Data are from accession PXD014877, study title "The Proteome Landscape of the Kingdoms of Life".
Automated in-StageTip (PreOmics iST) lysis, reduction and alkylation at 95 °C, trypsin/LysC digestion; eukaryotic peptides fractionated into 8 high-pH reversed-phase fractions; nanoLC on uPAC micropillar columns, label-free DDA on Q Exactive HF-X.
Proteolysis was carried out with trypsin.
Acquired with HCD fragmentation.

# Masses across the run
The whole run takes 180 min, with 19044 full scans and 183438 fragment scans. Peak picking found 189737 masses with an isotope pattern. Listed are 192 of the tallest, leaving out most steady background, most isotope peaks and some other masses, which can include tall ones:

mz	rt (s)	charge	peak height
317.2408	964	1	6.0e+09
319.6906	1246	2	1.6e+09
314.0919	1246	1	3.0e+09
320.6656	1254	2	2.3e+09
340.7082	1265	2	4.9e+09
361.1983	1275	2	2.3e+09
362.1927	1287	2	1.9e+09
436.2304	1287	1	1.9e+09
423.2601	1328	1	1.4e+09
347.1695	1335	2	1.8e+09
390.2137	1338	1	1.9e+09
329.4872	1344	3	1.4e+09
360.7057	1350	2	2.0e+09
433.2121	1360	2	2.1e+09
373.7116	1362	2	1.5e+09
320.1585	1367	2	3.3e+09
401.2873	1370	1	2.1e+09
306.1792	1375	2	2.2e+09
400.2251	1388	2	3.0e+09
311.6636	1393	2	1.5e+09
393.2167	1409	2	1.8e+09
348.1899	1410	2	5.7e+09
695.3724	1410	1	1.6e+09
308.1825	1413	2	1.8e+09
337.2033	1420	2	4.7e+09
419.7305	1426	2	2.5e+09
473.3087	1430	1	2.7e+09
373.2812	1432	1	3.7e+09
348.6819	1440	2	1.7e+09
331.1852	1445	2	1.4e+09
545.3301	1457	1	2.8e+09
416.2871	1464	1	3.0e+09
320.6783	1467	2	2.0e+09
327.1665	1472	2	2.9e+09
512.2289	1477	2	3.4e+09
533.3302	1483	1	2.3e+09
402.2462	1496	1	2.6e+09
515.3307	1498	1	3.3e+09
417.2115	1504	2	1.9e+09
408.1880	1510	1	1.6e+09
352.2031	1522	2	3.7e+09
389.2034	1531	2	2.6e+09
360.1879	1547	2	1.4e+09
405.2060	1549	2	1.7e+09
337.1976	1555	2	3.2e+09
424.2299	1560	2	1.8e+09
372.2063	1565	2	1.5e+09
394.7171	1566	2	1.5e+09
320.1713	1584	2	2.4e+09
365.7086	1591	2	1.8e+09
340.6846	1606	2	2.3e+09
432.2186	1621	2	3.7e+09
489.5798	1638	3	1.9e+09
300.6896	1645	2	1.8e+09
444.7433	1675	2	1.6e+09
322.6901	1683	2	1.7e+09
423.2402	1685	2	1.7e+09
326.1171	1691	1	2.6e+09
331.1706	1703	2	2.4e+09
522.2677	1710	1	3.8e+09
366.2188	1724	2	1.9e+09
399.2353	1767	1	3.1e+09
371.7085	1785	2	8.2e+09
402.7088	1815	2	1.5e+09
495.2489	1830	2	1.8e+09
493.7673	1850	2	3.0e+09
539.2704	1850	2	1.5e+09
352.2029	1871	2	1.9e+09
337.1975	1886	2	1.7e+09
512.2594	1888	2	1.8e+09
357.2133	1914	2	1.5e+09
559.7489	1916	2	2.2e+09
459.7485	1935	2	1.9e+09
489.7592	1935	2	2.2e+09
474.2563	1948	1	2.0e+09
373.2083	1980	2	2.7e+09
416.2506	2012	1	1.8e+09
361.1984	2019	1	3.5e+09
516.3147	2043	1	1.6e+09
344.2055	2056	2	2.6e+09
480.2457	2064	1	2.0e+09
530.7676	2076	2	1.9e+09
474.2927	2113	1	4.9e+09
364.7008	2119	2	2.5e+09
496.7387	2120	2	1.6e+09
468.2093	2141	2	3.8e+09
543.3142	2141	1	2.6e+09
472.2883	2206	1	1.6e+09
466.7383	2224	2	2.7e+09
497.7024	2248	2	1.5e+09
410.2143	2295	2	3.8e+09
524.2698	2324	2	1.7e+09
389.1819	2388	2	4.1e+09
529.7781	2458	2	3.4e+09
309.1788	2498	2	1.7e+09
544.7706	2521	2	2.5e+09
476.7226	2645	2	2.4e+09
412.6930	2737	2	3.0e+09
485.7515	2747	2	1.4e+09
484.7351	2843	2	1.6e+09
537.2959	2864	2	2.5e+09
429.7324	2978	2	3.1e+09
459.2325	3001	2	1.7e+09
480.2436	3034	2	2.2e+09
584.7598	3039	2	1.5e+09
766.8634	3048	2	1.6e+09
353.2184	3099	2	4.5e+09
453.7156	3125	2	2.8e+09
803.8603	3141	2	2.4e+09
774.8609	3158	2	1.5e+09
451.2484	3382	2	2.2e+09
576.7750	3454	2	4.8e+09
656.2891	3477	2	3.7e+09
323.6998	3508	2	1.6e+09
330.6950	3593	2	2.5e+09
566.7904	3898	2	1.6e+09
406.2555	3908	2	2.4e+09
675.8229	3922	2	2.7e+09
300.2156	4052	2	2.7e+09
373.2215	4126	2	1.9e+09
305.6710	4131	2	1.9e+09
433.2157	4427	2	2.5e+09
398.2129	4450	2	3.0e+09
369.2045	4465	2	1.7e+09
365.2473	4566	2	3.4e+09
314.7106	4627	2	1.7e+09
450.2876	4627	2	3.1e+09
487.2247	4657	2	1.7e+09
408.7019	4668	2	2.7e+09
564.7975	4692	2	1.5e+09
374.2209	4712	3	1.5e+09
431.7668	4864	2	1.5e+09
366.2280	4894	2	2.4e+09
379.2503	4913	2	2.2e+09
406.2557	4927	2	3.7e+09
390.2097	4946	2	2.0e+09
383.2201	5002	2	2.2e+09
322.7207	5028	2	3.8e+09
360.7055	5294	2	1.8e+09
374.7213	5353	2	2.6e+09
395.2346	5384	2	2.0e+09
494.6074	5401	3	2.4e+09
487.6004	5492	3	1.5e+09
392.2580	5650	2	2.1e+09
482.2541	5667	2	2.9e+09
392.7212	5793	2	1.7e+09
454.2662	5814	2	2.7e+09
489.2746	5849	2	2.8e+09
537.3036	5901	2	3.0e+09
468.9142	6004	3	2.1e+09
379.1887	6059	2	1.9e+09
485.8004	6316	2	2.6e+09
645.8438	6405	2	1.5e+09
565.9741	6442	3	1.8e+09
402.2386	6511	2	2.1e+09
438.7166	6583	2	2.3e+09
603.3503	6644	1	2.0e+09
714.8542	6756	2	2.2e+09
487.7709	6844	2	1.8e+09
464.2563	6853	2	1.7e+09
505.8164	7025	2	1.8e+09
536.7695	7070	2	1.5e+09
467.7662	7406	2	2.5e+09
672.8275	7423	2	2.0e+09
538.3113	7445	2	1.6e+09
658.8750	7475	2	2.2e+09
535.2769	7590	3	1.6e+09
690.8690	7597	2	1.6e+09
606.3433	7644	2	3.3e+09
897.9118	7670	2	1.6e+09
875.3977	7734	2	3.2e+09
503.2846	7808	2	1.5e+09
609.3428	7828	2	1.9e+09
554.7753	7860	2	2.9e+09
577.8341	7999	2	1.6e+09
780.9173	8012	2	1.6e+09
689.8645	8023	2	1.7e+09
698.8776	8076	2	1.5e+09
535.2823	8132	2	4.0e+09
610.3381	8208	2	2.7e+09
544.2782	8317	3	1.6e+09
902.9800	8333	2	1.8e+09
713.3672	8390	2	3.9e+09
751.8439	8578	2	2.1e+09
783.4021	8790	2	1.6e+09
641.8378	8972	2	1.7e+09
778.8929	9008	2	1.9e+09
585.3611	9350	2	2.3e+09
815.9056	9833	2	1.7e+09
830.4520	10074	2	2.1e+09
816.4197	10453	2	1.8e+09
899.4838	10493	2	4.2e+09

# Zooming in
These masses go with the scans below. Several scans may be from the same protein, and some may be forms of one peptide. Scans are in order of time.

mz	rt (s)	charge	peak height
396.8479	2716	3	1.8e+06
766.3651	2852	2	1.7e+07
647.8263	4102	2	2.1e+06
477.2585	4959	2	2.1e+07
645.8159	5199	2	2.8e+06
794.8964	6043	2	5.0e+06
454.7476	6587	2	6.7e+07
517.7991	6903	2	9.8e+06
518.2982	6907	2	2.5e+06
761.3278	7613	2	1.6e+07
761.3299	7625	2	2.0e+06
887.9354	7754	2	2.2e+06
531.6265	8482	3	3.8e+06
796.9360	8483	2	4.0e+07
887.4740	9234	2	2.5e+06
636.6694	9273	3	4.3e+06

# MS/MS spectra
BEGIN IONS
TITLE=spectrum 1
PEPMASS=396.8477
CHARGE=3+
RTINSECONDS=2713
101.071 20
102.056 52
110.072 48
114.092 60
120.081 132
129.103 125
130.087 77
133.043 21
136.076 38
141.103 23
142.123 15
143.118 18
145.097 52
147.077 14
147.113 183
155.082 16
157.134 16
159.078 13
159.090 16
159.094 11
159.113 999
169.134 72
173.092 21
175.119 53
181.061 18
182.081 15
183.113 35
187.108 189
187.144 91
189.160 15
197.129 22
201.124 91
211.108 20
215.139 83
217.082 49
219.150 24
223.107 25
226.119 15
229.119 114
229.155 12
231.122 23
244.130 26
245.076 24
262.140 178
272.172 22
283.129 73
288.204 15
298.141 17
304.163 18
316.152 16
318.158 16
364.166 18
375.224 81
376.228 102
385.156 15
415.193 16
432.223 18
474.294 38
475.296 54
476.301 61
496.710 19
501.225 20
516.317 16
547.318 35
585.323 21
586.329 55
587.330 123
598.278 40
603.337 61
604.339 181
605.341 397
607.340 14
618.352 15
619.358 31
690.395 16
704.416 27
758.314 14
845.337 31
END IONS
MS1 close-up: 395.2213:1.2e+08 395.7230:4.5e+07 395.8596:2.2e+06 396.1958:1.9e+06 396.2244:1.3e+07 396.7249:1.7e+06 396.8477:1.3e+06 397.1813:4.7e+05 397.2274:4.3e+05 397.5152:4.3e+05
What each peak is: 110.072 imm H; 120.081 imm F; 129.103 y1-H2O; 130.087 y1-NH3; 133.043 imm C(cam); 147.113 y1; 169.134 a2; 187.108 y2-NH3; 197.129 b2; 364.166 y3; 496.710 y8²⁺; 501.225 y4; 598.278 y5; 758.314 y6; 845.337 y7
Sequences that fit: {"PVFSC(cam)PHC(cam)GK": "99%"}

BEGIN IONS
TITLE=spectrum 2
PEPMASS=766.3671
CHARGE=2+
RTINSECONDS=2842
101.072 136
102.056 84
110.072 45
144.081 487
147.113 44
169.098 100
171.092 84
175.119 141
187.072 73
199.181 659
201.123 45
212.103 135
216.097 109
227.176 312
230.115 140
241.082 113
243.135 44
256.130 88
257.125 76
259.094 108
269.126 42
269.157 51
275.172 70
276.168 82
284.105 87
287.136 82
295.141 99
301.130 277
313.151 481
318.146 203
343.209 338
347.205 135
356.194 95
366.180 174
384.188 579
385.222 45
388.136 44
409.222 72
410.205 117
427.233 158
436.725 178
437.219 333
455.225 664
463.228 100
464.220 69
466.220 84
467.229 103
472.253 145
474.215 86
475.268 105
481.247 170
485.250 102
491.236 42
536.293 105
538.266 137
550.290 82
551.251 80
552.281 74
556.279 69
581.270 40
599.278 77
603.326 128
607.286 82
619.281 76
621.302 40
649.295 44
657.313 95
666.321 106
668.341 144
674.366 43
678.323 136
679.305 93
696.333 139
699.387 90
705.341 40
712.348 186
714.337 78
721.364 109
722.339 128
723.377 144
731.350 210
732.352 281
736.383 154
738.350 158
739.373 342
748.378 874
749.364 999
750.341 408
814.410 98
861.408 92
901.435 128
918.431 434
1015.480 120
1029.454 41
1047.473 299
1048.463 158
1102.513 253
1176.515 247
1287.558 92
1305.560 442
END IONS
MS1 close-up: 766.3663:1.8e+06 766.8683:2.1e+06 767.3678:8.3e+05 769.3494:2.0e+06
What each peak is: 101.072 imm Q; 102.056 imm E; 175.119 y1; 199.181 a2; 227.176 b2; 276.168 y2; 347.205 y3; 388.136 internal-EEE; 475.268 y4; 603.326 y5; 861.408 y7; 918.431 y8; 1029.454 y9-H2O; 1047.473 y9; 1176.515 y10; 1287.558 y11-H2O; 1305.560 y11
Sequences that fit: {"LIEEEGEEQQATR": "99%"}

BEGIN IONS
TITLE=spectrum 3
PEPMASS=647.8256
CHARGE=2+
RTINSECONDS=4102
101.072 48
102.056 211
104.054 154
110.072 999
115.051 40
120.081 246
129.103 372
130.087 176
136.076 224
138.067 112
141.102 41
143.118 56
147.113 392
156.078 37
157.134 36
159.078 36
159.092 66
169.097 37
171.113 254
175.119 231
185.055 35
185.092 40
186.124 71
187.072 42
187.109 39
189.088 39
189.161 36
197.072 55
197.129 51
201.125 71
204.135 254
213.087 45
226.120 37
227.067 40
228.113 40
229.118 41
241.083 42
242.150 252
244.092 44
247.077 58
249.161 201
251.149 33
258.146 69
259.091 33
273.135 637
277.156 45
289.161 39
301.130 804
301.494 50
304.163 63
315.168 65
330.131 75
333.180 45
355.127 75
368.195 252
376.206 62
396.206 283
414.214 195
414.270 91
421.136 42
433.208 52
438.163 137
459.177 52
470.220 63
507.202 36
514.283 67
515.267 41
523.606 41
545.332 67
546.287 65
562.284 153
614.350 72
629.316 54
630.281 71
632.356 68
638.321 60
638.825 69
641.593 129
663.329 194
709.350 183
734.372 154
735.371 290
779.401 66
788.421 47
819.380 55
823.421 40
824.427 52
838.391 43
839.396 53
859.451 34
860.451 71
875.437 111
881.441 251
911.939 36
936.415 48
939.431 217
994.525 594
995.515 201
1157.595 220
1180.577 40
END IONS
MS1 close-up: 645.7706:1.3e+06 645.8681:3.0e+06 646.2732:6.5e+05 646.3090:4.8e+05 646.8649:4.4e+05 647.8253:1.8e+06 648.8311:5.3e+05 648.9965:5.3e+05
What each peak is: 102.056 imm E; 110.072 imm H; 120.081 imm F; 129.103 y1-H2O; 130.087 y1-NH3; 136.076 imm Y; 147.113 y1; 159.078 internal-TG; 186.124 y2-H2O; 187.072 internal-EG; 187.109 y2-NH3; 204.135 y2; 249.161 internal-YL-CO; 273.135 a2; 277.156 internal-YL; 301.130 b2; 315.168 y3-H2O; 333.180 y3; 396.206 b3-H2O; 414.214 b3; 562.284 y6; 638.825 prec-H2O²⁺; 663.329 y7; 734.372 y8; 881.441 y9; 994.525 y10; 1157.595 y11
Sequences that fit: {"HYLFATGTAEGK": "99%"}

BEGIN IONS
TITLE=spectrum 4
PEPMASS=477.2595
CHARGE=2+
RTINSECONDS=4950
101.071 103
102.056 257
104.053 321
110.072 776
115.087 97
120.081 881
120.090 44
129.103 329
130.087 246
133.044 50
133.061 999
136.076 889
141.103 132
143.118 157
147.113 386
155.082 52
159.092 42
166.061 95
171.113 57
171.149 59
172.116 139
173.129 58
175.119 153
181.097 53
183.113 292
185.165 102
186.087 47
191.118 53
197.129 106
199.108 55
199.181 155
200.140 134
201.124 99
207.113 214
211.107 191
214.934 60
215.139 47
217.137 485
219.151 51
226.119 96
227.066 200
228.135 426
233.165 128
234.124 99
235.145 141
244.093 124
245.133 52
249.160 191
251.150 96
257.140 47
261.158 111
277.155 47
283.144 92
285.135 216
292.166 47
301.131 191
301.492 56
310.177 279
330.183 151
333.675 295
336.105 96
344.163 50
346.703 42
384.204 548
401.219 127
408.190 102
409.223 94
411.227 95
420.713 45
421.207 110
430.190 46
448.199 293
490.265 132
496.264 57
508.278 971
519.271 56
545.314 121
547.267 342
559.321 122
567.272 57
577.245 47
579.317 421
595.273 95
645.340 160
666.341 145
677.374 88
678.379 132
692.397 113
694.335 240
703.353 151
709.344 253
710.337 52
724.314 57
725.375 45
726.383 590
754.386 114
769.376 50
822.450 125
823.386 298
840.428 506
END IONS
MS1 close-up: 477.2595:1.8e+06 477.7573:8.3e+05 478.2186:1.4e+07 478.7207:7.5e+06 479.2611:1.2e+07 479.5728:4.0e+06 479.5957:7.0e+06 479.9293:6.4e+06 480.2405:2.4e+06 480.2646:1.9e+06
What each peak is: 120.081 imm F; 129.103 y1-H2O; 130.087 y1-NH3; 136.076 imm Y; 147.113 y1; 200.140 a2; 211.107 b2-NH3; 228.135 b2; 292.166 y2-H2O; 310.177 y2; 411.227 y3; 420.713 y7²⁺; 490.265 y4-H2O; 508.278 y4; 579.317 y5; 726.383 y6; 840.428 y7
Sequences that fit: {"INFAPTYK": "99%"}

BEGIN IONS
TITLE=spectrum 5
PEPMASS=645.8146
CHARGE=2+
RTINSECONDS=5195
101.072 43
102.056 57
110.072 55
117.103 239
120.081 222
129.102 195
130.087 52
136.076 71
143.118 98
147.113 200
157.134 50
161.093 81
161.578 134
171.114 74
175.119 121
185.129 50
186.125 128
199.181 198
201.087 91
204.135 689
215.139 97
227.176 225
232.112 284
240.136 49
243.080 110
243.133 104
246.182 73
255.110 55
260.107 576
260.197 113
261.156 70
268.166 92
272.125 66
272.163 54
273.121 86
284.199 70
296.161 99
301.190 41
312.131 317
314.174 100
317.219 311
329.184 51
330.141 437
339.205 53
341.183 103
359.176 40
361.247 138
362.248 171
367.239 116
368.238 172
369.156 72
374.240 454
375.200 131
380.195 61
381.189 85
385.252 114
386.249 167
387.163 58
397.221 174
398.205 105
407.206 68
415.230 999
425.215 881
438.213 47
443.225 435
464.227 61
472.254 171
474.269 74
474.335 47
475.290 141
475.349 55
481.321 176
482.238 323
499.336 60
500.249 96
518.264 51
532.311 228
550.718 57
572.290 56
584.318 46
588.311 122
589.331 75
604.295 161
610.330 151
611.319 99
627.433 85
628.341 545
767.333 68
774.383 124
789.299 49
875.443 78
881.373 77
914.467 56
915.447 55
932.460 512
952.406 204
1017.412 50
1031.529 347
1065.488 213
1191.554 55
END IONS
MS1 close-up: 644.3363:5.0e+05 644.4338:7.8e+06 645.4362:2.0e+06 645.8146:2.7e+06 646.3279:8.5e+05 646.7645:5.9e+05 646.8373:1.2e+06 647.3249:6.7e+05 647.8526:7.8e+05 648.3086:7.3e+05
What each peak is: 129.102 y1-H2O; 130.087 y1-NH3; 147.113 y1; 186.125 y2-H2O; 204.135 y2; 232.112 a2; 260.107 b2; 261.156 y3; 359.176 b3; 375.200 y4; 474.269 y5; 588.311 y6; 875.443 y8; 932.460 y9; 1031.529 y10; 1191.554 y11
Sequences that fit: {"VC(cam)VGTWNVNGGK": "99%"}

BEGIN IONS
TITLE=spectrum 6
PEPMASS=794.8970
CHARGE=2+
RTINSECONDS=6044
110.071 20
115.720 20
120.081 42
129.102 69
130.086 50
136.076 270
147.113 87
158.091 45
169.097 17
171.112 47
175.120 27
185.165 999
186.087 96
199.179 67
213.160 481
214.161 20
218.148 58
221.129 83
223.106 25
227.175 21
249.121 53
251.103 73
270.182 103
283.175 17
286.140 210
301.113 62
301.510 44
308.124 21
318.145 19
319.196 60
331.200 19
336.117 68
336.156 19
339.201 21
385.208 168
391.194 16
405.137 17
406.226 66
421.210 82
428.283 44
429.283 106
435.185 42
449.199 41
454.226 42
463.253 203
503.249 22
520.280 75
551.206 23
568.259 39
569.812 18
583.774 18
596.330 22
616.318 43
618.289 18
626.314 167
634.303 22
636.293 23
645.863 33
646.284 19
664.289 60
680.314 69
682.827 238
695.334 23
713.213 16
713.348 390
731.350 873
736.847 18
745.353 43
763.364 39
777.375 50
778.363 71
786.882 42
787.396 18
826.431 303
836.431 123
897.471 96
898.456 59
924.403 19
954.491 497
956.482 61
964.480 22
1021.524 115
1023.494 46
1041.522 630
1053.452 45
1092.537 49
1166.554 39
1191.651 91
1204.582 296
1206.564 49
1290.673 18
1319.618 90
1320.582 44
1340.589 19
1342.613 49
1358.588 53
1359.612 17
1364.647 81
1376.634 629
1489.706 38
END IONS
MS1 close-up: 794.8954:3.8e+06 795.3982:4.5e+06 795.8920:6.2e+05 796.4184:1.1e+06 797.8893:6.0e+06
What each peak is: 129.102 y1-H2O; 130.086 y1-NH3; 136.076 imm Y; 147.113 y1; 171.112 internal-LG; 185.165 a2; 213.160 b2; 218.148 y2; 223.106 internal-YS-CO; 251.103 internal-YS; 270.182 b3; 286.140 internal-LGD; 308.124 internal-YSG; 319.196 y3; 336.117 internal-GDY; 385.208 b4; 406.226 y4; 421.210 internal-LSYG; 463.253 y5; 626.314 y6; 680.314 y14-NH3²⁺; 695.334 y7-H2O; 713.348 y7; 736.847 y15-NH3²⁺; 745.353 y15²⁺; 763.364 b8; 826.431 y8; 897.471 y9; 954.491 y10; 1041.522 y11; 1204.582 y12; 1319.618 y13; 1359.612 y14-NH3; 1376.634 y14; 1489.706 y15
Sequences that fit: {"VLGDYSGALSYGSTAK": "99%"}

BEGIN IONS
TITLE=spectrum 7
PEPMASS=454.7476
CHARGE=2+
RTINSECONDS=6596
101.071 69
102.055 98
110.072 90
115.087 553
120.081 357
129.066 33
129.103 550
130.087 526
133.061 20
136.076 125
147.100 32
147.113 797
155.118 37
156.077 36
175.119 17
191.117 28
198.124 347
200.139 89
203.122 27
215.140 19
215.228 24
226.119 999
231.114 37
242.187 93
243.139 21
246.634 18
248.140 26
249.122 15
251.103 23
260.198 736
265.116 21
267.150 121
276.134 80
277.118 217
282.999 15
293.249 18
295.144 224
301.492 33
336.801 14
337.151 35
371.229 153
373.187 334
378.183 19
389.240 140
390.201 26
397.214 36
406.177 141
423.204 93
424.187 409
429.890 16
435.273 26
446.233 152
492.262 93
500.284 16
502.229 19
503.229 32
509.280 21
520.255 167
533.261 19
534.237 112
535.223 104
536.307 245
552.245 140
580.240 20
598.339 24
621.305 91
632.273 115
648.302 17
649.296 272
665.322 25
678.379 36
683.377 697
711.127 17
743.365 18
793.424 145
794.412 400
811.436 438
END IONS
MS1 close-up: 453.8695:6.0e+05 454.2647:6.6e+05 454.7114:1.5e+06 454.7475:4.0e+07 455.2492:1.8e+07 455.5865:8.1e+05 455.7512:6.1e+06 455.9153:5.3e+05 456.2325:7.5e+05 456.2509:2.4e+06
What each peak is: 101.071 imm Q; 102.055 imm E; 120.081 imm F; 129.103 y1-H2O; 130.087 y1-NH3; 147.113 y1; 198.124 a2; 226.119 b2; 242.187 y2-H2O; 248.140 internal-QF-CO; 249.122 internal-FE-CO; 260.198 y2; 267.150 internal-FF-CO; 276.134 internal-QF; 277.118 internal-FE; 295.144 internal-FF; 371.229 y3-H2O; 373.187 b3; 389.240 y3; 390.201 internal-FEI; 397.214 y6-H2O²⁺; 406.177 internal-FFE-H2O; 423.204 internal-QFF; 424.187 internal-FFE; 446.233 prec-NH3²⁺; 492.262 a4; 503.229 b4-NH3; 520.255 b4; 536.307 y4; 552.245 internal-QFFE; 621.305 a5; 632.273 b5-NH3; 649.296 b5; 683.377 y5; 793.424 y6-H2O; 794.412 y6-NH3; 811.436 y6
Sequences that fit: {"PQFFEIK": "99%"}

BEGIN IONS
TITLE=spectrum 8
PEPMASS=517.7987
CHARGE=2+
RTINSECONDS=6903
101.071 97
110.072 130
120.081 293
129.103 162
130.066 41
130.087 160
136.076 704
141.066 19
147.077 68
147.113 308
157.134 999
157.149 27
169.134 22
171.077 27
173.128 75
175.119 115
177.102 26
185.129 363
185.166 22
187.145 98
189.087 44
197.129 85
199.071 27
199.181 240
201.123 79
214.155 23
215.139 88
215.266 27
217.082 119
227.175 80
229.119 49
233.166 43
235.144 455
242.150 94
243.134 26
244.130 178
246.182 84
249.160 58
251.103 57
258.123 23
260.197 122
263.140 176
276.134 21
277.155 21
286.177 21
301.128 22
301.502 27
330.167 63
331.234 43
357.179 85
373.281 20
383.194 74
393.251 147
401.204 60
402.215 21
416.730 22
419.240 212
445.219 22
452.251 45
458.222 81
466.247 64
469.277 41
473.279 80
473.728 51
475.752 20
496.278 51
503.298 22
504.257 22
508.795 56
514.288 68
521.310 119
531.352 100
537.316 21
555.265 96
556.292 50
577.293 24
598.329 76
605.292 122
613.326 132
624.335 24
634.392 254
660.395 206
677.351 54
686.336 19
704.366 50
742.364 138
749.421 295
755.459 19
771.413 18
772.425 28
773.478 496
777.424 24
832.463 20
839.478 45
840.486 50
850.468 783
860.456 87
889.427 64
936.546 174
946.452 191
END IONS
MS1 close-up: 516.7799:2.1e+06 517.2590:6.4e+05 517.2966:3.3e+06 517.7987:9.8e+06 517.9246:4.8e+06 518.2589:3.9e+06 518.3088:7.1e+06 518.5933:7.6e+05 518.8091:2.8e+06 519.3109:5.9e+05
What each peak is: 101.071 imm Q; 120.081 imm F; 129.103 y1-H2O; 130.087 y1-NH3; 147.113 y1; 157.134 a2; 185.129 b2; 246.182 y2; 286.177 b3; 330.167 internal-LTD; 357.179 internal-DIQ; 383.194 b4-H2O; 393.251 y3; 401.204 b4; 416.730 y7-H2O²⁺; 473.279 y8-H2O²⁺; 496.278 b5-H2O; 503.298 y4-H2O; 508.795 prec-H2O²⁺; 514.288 b5; 521.310 y4; 624.335 b6-H2O; 634.392 y5; 749.421 y6; 771.413 b7-H2O; 832.463 y7-H2O; 850.468 y7
Sequences that fit: {"ALTDIQFVK": "99%"}
Apparently also in the isolation window: ILTDYGFEGHPFR, 3+, precursor 517.92. Ions: 175.119 y1; 227.175 b2; 419.240 y3; 613.326 y5; 742.364 y6; 889.427 y7; 946.452 y8

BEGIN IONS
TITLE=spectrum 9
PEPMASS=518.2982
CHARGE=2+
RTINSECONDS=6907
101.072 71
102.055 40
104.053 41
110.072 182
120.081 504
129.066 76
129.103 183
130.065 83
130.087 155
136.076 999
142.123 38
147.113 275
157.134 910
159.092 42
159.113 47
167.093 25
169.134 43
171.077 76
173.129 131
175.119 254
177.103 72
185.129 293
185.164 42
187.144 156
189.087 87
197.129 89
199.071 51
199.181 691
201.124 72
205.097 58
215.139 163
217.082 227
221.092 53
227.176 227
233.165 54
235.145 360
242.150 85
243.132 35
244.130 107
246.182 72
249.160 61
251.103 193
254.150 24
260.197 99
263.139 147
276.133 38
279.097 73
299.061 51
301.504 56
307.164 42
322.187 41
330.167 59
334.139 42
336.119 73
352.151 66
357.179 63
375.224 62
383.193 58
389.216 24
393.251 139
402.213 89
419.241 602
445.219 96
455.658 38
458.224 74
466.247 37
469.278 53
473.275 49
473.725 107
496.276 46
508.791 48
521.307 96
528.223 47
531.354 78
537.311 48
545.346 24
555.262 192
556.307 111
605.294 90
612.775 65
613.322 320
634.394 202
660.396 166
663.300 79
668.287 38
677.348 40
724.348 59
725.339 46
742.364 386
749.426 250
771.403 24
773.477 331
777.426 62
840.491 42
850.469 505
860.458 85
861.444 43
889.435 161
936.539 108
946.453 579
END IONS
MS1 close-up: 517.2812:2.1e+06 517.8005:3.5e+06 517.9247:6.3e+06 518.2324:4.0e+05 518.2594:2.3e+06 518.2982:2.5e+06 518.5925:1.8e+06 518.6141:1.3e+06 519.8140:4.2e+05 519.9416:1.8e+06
What each peak is: 101.072 imm Q; 120.081 imm F; 129.103 y1-H2O; 130.087 y1-NH3; 147.113 y1; 157.134 a2; 185.129 b2; 246.182 y2; 330.167 internal-LTD; 357.179 internal-DIQ; 383.193 b4-H2O; 389.216 internal-IQF; 393.251 y3; 458.224 internal-TDIQ; 473.275 y8-H2O²⁺; 496.276 b5-H2O; 508.791 prec-H2O²⁺; 521.307 y4; 634.394 y5; 749.426 y6; 771.403 b7-H2O; 850.469 y7
Sequences that fit: {"ALTDIQFVK as its M+1 isotope": "99%"}

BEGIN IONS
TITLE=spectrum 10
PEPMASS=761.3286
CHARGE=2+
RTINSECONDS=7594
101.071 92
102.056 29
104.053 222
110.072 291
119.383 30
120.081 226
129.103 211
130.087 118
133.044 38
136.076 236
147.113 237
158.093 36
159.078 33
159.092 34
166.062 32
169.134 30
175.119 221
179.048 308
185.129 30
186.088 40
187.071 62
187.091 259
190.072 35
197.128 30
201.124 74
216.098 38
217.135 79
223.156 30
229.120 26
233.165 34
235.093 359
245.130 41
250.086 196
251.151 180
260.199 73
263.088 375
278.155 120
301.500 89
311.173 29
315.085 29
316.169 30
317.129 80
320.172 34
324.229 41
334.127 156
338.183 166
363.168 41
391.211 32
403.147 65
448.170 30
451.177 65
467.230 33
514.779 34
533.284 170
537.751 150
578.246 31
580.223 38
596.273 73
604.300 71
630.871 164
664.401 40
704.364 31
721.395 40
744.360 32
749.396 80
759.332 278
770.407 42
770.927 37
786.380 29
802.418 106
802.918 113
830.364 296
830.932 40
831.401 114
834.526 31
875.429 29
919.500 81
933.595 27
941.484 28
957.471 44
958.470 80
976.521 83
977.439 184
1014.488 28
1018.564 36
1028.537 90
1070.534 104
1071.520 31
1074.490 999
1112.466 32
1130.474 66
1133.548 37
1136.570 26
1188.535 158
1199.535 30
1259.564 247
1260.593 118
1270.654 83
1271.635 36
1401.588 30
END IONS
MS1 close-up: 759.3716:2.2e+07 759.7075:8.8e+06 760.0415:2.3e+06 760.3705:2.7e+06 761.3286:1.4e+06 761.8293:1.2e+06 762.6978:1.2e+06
What each peak is: 102.056 imm E; 104.053 imm M; 120.081 imm F; 136.076 imm Y; 158.093 y1-NH3; 175.119 y1; 186.088 internal-AN; 217.135 internal-PF-CO; 235.093 a2; 245.130 internal-PF; 263.088 b2; 316.169 internal-PFA; 317.129 internal-MAN; 320.172 y2-H2O; 334.127 b3; 338.183 y2; 448.170 b4; 467.230 y3; 537.751 y8²⁺; 596.273 y4; 759.332 y5; 830.364 y6; 977.439 y7; 1074.490 y8; 1188.535 y9; 1259.564 y10
Sequences that fit: {"MMANPFAYEEYR": "99%"}

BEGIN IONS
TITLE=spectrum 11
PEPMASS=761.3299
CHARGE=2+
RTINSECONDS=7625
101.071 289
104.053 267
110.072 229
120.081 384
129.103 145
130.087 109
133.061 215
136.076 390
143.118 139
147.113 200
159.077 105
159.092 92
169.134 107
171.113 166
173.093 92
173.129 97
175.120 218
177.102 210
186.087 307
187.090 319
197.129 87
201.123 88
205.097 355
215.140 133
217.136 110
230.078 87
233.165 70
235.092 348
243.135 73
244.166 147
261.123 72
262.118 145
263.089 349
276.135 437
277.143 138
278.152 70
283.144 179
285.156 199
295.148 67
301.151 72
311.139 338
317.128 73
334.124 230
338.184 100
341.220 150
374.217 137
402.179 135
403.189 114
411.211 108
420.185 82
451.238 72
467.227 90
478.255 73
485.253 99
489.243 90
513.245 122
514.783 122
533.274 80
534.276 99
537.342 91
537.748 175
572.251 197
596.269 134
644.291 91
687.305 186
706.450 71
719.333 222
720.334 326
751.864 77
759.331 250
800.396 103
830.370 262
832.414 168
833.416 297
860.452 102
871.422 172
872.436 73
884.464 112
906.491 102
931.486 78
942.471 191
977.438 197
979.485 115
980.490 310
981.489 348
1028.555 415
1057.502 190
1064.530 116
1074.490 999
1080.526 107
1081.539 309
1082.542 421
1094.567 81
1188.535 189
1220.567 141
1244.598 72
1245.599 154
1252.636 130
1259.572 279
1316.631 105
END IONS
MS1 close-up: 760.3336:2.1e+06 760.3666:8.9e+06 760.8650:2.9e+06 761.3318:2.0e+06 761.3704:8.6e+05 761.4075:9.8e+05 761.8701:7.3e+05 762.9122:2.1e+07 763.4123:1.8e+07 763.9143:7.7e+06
The same precursor as scan 10. Recurring here: that scan's y4, y5, y6, y7, y8, y8²⁺, y9 and y10.
What each peak is: 104.053 imm M; 120.081 imm F; 136.076 imm Y; 175.120 y1; 235.092 a2; 263.089 b2; 317.128 internal-MAN; 334.124 b3; 338.184 y2; 467.227 y3; 537.748 y8²⁺; 596.269 y4; 759.331 y5; 830.370 y6; 977.438 y7; 1074.490 y8; 1188.535 y9; 1259.572 y10
Sequences that fit: {"MMANPFAYEEYR": "99%"}

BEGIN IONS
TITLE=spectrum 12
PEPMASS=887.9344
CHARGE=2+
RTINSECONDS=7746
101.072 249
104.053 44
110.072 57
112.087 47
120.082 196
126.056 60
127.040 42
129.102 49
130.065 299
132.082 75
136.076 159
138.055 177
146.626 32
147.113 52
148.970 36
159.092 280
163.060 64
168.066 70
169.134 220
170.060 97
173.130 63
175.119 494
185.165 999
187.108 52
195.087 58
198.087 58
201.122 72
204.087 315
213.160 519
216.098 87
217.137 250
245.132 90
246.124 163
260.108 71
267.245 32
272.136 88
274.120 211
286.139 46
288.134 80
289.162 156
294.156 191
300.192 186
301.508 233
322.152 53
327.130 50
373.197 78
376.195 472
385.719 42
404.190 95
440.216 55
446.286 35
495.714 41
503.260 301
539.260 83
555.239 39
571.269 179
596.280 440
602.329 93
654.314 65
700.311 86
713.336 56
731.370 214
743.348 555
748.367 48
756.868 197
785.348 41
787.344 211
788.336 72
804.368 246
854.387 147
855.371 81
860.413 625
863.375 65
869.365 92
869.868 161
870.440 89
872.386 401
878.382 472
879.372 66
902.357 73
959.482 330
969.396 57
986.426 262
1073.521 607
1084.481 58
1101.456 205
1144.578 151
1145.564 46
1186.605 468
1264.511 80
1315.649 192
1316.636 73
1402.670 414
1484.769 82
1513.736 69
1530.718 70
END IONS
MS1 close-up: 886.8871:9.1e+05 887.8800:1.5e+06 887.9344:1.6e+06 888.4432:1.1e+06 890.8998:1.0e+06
What each peak is: 101.072 imm Q; 104.053 imm M; 112.087 imm R-NH3; 175.119 y1; 217.137 a2; 245.132 b2; 272.136 y2-H2O; 373.197 b3; 404.190 y3; 503.260 y4; 602.329 y5; 731.370 y6; 756.868 y13-H2O²⁺; 860.413 y7; 959.482 y8; 1073.521 y9; 1186.605 y10; 1315.649 y11; 1402.670 y12; 1513.736 y13-NH3
Sequences that fit: {"LMQSELNVEEVVNDR": "98%"}

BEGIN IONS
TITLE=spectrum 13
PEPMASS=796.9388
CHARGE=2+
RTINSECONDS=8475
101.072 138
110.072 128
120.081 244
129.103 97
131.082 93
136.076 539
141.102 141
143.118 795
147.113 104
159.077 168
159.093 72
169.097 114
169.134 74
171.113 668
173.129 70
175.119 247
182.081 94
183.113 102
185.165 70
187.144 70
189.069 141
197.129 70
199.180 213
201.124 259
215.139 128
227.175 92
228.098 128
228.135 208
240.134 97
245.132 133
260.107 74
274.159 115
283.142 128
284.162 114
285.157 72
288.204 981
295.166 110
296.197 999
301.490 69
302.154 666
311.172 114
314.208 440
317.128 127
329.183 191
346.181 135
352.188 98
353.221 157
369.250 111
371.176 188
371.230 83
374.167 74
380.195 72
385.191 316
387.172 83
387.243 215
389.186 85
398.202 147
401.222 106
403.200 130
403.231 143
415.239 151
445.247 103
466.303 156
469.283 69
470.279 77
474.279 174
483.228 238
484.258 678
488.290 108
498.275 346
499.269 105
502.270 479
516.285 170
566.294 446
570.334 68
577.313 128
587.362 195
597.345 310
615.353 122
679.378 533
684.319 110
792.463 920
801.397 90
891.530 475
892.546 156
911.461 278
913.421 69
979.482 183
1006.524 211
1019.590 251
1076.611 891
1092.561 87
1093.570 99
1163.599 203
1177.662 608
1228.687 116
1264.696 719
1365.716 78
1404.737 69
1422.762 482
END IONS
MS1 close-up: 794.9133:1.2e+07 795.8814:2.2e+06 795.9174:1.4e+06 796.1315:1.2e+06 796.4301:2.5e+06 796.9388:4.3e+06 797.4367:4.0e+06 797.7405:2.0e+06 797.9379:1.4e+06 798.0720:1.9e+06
What each peak is: 101.072 imm Q; 131.082 internal-GT-CO; 136.076 imm Y; 143.118 a2; 159.077 internal-GT; 171.113 b2; 175.119 y1; 199.180 internal-LL-CO; 227.175 internal-LL; 228.135 b3; 285.157 internal-GQV; 288.204 y2; 311.172 b4-H2O; 329.183 b4; 374.167 internal-STGQ; 398.202 b5-H2O; 403.231 y3; 566.294 y4; 679.378 y5; 792.463 y6; 891.530 y7; 1019.590 y8; 1076.611 y9; 1177.662 y10; 1264.696 y11; 1422.762 y13
Sequences that fit: {"AVGTSTGQVLLYDLR": "99%"}

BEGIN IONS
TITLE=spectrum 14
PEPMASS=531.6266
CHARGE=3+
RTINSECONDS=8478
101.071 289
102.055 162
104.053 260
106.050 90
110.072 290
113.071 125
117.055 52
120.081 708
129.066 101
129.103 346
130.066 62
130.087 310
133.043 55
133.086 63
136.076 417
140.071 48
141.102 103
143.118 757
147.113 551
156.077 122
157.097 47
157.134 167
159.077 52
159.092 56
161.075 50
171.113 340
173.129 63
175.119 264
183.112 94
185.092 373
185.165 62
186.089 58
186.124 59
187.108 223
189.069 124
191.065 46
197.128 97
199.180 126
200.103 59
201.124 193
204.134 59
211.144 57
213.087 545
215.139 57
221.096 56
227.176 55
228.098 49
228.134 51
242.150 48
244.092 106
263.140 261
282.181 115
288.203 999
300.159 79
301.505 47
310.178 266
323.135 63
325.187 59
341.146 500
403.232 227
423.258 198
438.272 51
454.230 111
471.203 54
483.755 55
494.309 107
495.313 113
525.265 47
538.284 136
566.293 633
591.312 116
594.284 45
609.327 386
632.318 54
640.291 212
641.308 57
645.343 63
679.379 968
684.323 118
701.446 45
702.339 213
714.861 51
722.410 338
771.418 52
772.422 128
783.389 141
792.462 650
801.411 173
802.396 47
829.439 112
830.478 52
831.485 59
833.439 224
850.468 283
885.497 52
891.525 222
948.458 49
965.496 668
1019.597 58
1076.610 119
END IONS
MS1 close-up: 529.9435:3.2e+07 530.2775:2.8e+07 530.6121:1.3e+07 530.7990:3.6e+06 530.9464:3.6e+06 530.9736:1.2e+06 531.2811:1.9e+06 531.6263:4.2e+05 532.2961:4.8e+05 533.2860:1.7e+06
The same neutral mass as scan 13, at another charge and at about the same time. Shared peaks include scan 13's y2, y3, y4, y5, y6, y7, y8 and y9.
What each peak is: 101.071 imm Q; 136.076 imm Y; 143.118 a2; 171.113 b2; 175.119 y1; 228.134 b3; 288.203 y2; 403.232 y3; 566.293 y4; 679.379 y5; 684.323 b8-H2O; 702.339 b8; 792.462 y6; 801.411 b9; 891.525 y7; 1019.597 y8; 1076.610 y9
Sequences that fit: {"AVGTSTGQVLLYDLR": "99%"}

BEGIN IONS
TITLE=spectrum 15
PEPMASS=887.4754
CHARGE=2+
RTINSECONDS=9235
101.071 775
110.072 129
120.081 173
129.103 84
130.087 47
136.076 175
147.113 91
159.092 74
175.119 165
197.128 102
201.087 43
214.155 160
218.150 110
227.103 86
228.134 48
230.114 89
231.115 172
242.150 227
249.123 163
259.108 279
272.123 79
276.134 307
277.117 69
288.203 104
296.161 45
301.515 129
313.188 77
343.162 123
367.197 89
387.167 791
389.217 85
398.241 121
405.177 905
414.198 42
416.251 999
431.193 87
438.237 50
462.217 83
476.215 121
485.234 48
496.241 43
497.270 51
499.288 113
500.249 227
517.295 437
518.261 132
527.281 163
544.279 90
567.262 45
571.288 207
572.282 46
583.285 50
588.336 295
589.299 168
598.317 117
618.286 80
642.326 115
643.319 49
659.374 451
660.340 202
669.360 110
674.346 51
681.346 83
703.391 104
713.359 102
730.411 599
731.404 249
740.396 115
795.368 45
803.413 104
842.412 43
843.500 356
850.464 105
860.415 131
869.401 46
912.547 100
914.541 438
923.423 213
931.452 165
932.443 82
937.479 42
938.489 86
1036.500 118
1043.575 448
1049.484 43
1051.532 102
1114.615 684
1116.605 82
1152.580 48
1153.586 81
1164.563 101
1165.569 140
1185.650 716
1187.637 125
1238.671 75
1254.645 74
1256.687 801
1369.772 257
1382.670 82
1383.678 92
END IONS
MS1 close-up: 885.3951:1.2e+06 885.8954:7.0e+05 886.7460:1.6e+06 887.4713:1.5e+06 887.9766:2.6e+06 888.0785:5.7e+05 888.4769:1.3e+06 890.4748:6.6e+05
What each peak is: 101.071 imm Q; 120.081 imm F; 129.103 y1-H2O; 130.087 y1-NH3; 147.113 y1; 201.087 internal-AE; 214.155 internal-QI-CO; 218.150 y2; 242.150 internal-QI; 249.123 a2; 259.108 b2-H2O; 272.123 internal-AAE; 276.134 internal-FQ; 277.117 b2; 313.188 internal-QIA; 343.162 internal-AAAE; 387.167 b3-H2O; 389.217 internal-FQI; 398.241 y4-H2O; 405.177 b3; 416.251 y4; 499.288 y5-H2O; 500.249 b4-H2O; 517.295 y5; 518.261 b4; 571.288 b5-H2O; 588.336 y6; 589.299 b5; 642.326 b6-H2O; 659.374 y7; 660.340 b6; 713.359 b7-H2O; 730.411 y8; 842.412 b8-H2O; 843.500 y9; 860.415 b8; 914.541 y10; 931.452 b9; 1043.575 y11; 1114.615 y12; 1185.650 y13; 1238.671 y14-H2O; 1256.687 y14; 1369.772 y15
Sequences that fit: {"EFQIAAAEAIAAATPTAK": "99%"}

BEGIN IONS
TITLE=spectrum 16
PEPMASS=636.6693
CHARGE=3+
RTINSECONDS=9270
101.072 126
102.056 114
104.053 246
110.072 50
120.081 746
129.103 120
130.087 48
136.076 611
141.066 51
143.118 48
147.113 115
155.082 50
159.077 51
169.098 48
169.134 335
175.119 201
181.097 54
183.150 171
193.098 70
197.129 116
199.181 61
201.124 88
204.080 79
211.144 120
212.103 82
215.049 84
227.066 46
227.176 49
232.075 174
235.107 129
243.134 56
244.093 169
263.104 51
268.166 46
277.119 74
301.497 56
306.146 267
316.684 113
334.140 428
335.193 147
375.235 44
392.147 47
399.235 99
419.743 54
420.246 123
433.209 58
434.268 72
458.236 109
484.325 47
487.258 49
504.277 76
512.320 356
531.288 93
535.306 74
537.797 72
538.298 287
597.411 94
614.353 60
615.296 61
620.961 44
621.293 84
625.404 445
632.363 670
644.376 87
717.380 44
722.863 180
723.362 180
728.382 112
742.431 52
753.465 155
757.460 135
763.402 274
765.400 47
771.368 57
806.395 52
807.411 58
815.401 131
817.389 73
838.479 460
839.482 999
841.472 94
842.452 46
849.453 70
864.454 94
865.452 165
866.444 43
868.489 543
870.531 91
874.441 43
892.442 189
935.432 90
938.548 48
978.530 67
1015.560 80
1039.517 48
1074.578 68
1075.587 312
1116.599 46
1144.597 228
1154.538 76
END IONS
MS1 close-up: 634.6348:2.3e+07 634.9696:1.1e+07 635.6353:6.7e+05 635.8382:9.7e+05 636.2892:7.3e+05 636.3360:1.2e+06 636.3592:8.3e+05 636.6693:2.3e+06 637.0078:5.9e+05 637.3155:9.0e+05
What each peak is: 101.072 imm Q; 102.056 imm E; 104.053 imm M; 120.081 imm F; 129.103 y1-H2O; 130.087 y1-NH3; 147.113 y1; 316.684 y6²⁺; 335.193 y3; 392.147 internal-DFE; 399.235 b3; 434.268 y4; 484.325 a4; 512.320 b4; 535.306 y5; 597.411 a5; 614.353 y6-H2O; 625.404 b5; 632.363 y6; 753.465 b6; 763.402 y7; 868.489 b7; 874.441 y8-H2O; 892.442 y8; 1015.560 b8; 1039.517 y9; 1116.599 a9; 1144.597 b9; 1154.538 y10
Sequences that fit: {"RIELIQDFEMPTVSTK as its M+1 isotope": "99%"}

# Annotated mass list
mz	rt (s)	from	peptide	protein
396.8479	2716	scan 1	PVFSC(cam)PHC(cam)GK	ZNF512B
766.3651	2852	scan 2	LIEEEGEEQQATR	NOL10
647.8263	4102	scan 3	HYLFATGTAEGK	NOL10
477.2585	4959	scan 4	INFAPTYK	SYNJ1
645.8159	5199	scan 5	VC(cam)VGTWNVNGGK	SYNJ1
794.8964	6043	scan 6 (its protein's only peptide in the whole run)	VLGDYSGALSYGSTAK	Interferon-inducible transmembrane protein 3 (A0A1S7BHL7) (rests on one peptide)
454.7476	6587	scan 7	PQFFEIK	NOL10
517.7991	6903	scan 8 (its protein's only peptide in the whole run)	ALTDIQFVK	CNNM2 (rests on one peptide)
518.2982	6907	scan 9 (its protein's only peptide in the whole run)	ALTDIQFVK as its M+1 isotope	CNNM2 (rests on one peptide)
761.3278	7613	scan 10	MMANPFAYEEYR	NOL10
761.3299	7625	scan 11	MMANPFAYEEYR	NOL10
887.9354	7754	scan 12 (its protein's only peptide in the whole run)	LMQSELNVEEVVNDR	mix23 (rests on one peptide)
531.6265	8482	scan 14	AVGTSTGQVLLYDLR	NOL10
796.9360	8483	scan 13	AVGTSTGQVLLYDLR	NOL10
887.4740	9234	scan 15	EFQIAAAEAIAAATPTAK	ZNF512B
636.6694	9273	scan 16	RIELIQDFEMPTVSTK as its M+1 isotope	NOL10

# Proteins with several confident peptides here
- Scans 1 and 15: 2 peptides of Zinc finger protein 512B (ZNF512B, A0A8V1A479). These scans cover residues 285-302 and 533-542 of its 810 residues.
- Scans 2, 3, 7, 10, 11, 13, 14 and 16: 6 peptides of Nucleolar protein 10 (NOL10, E1BXP3). These scans cover residues 42-57, 188-199, 245-259, 414-425, 457-469 and 590-596 of its 688 residues.
- Scans 4 and 5: 2 peptides of Synaptojanin-1 (SYNJ1, A0A8V0Y798). These scans cover residues 535-546 and 778-785 of its 1583 residues.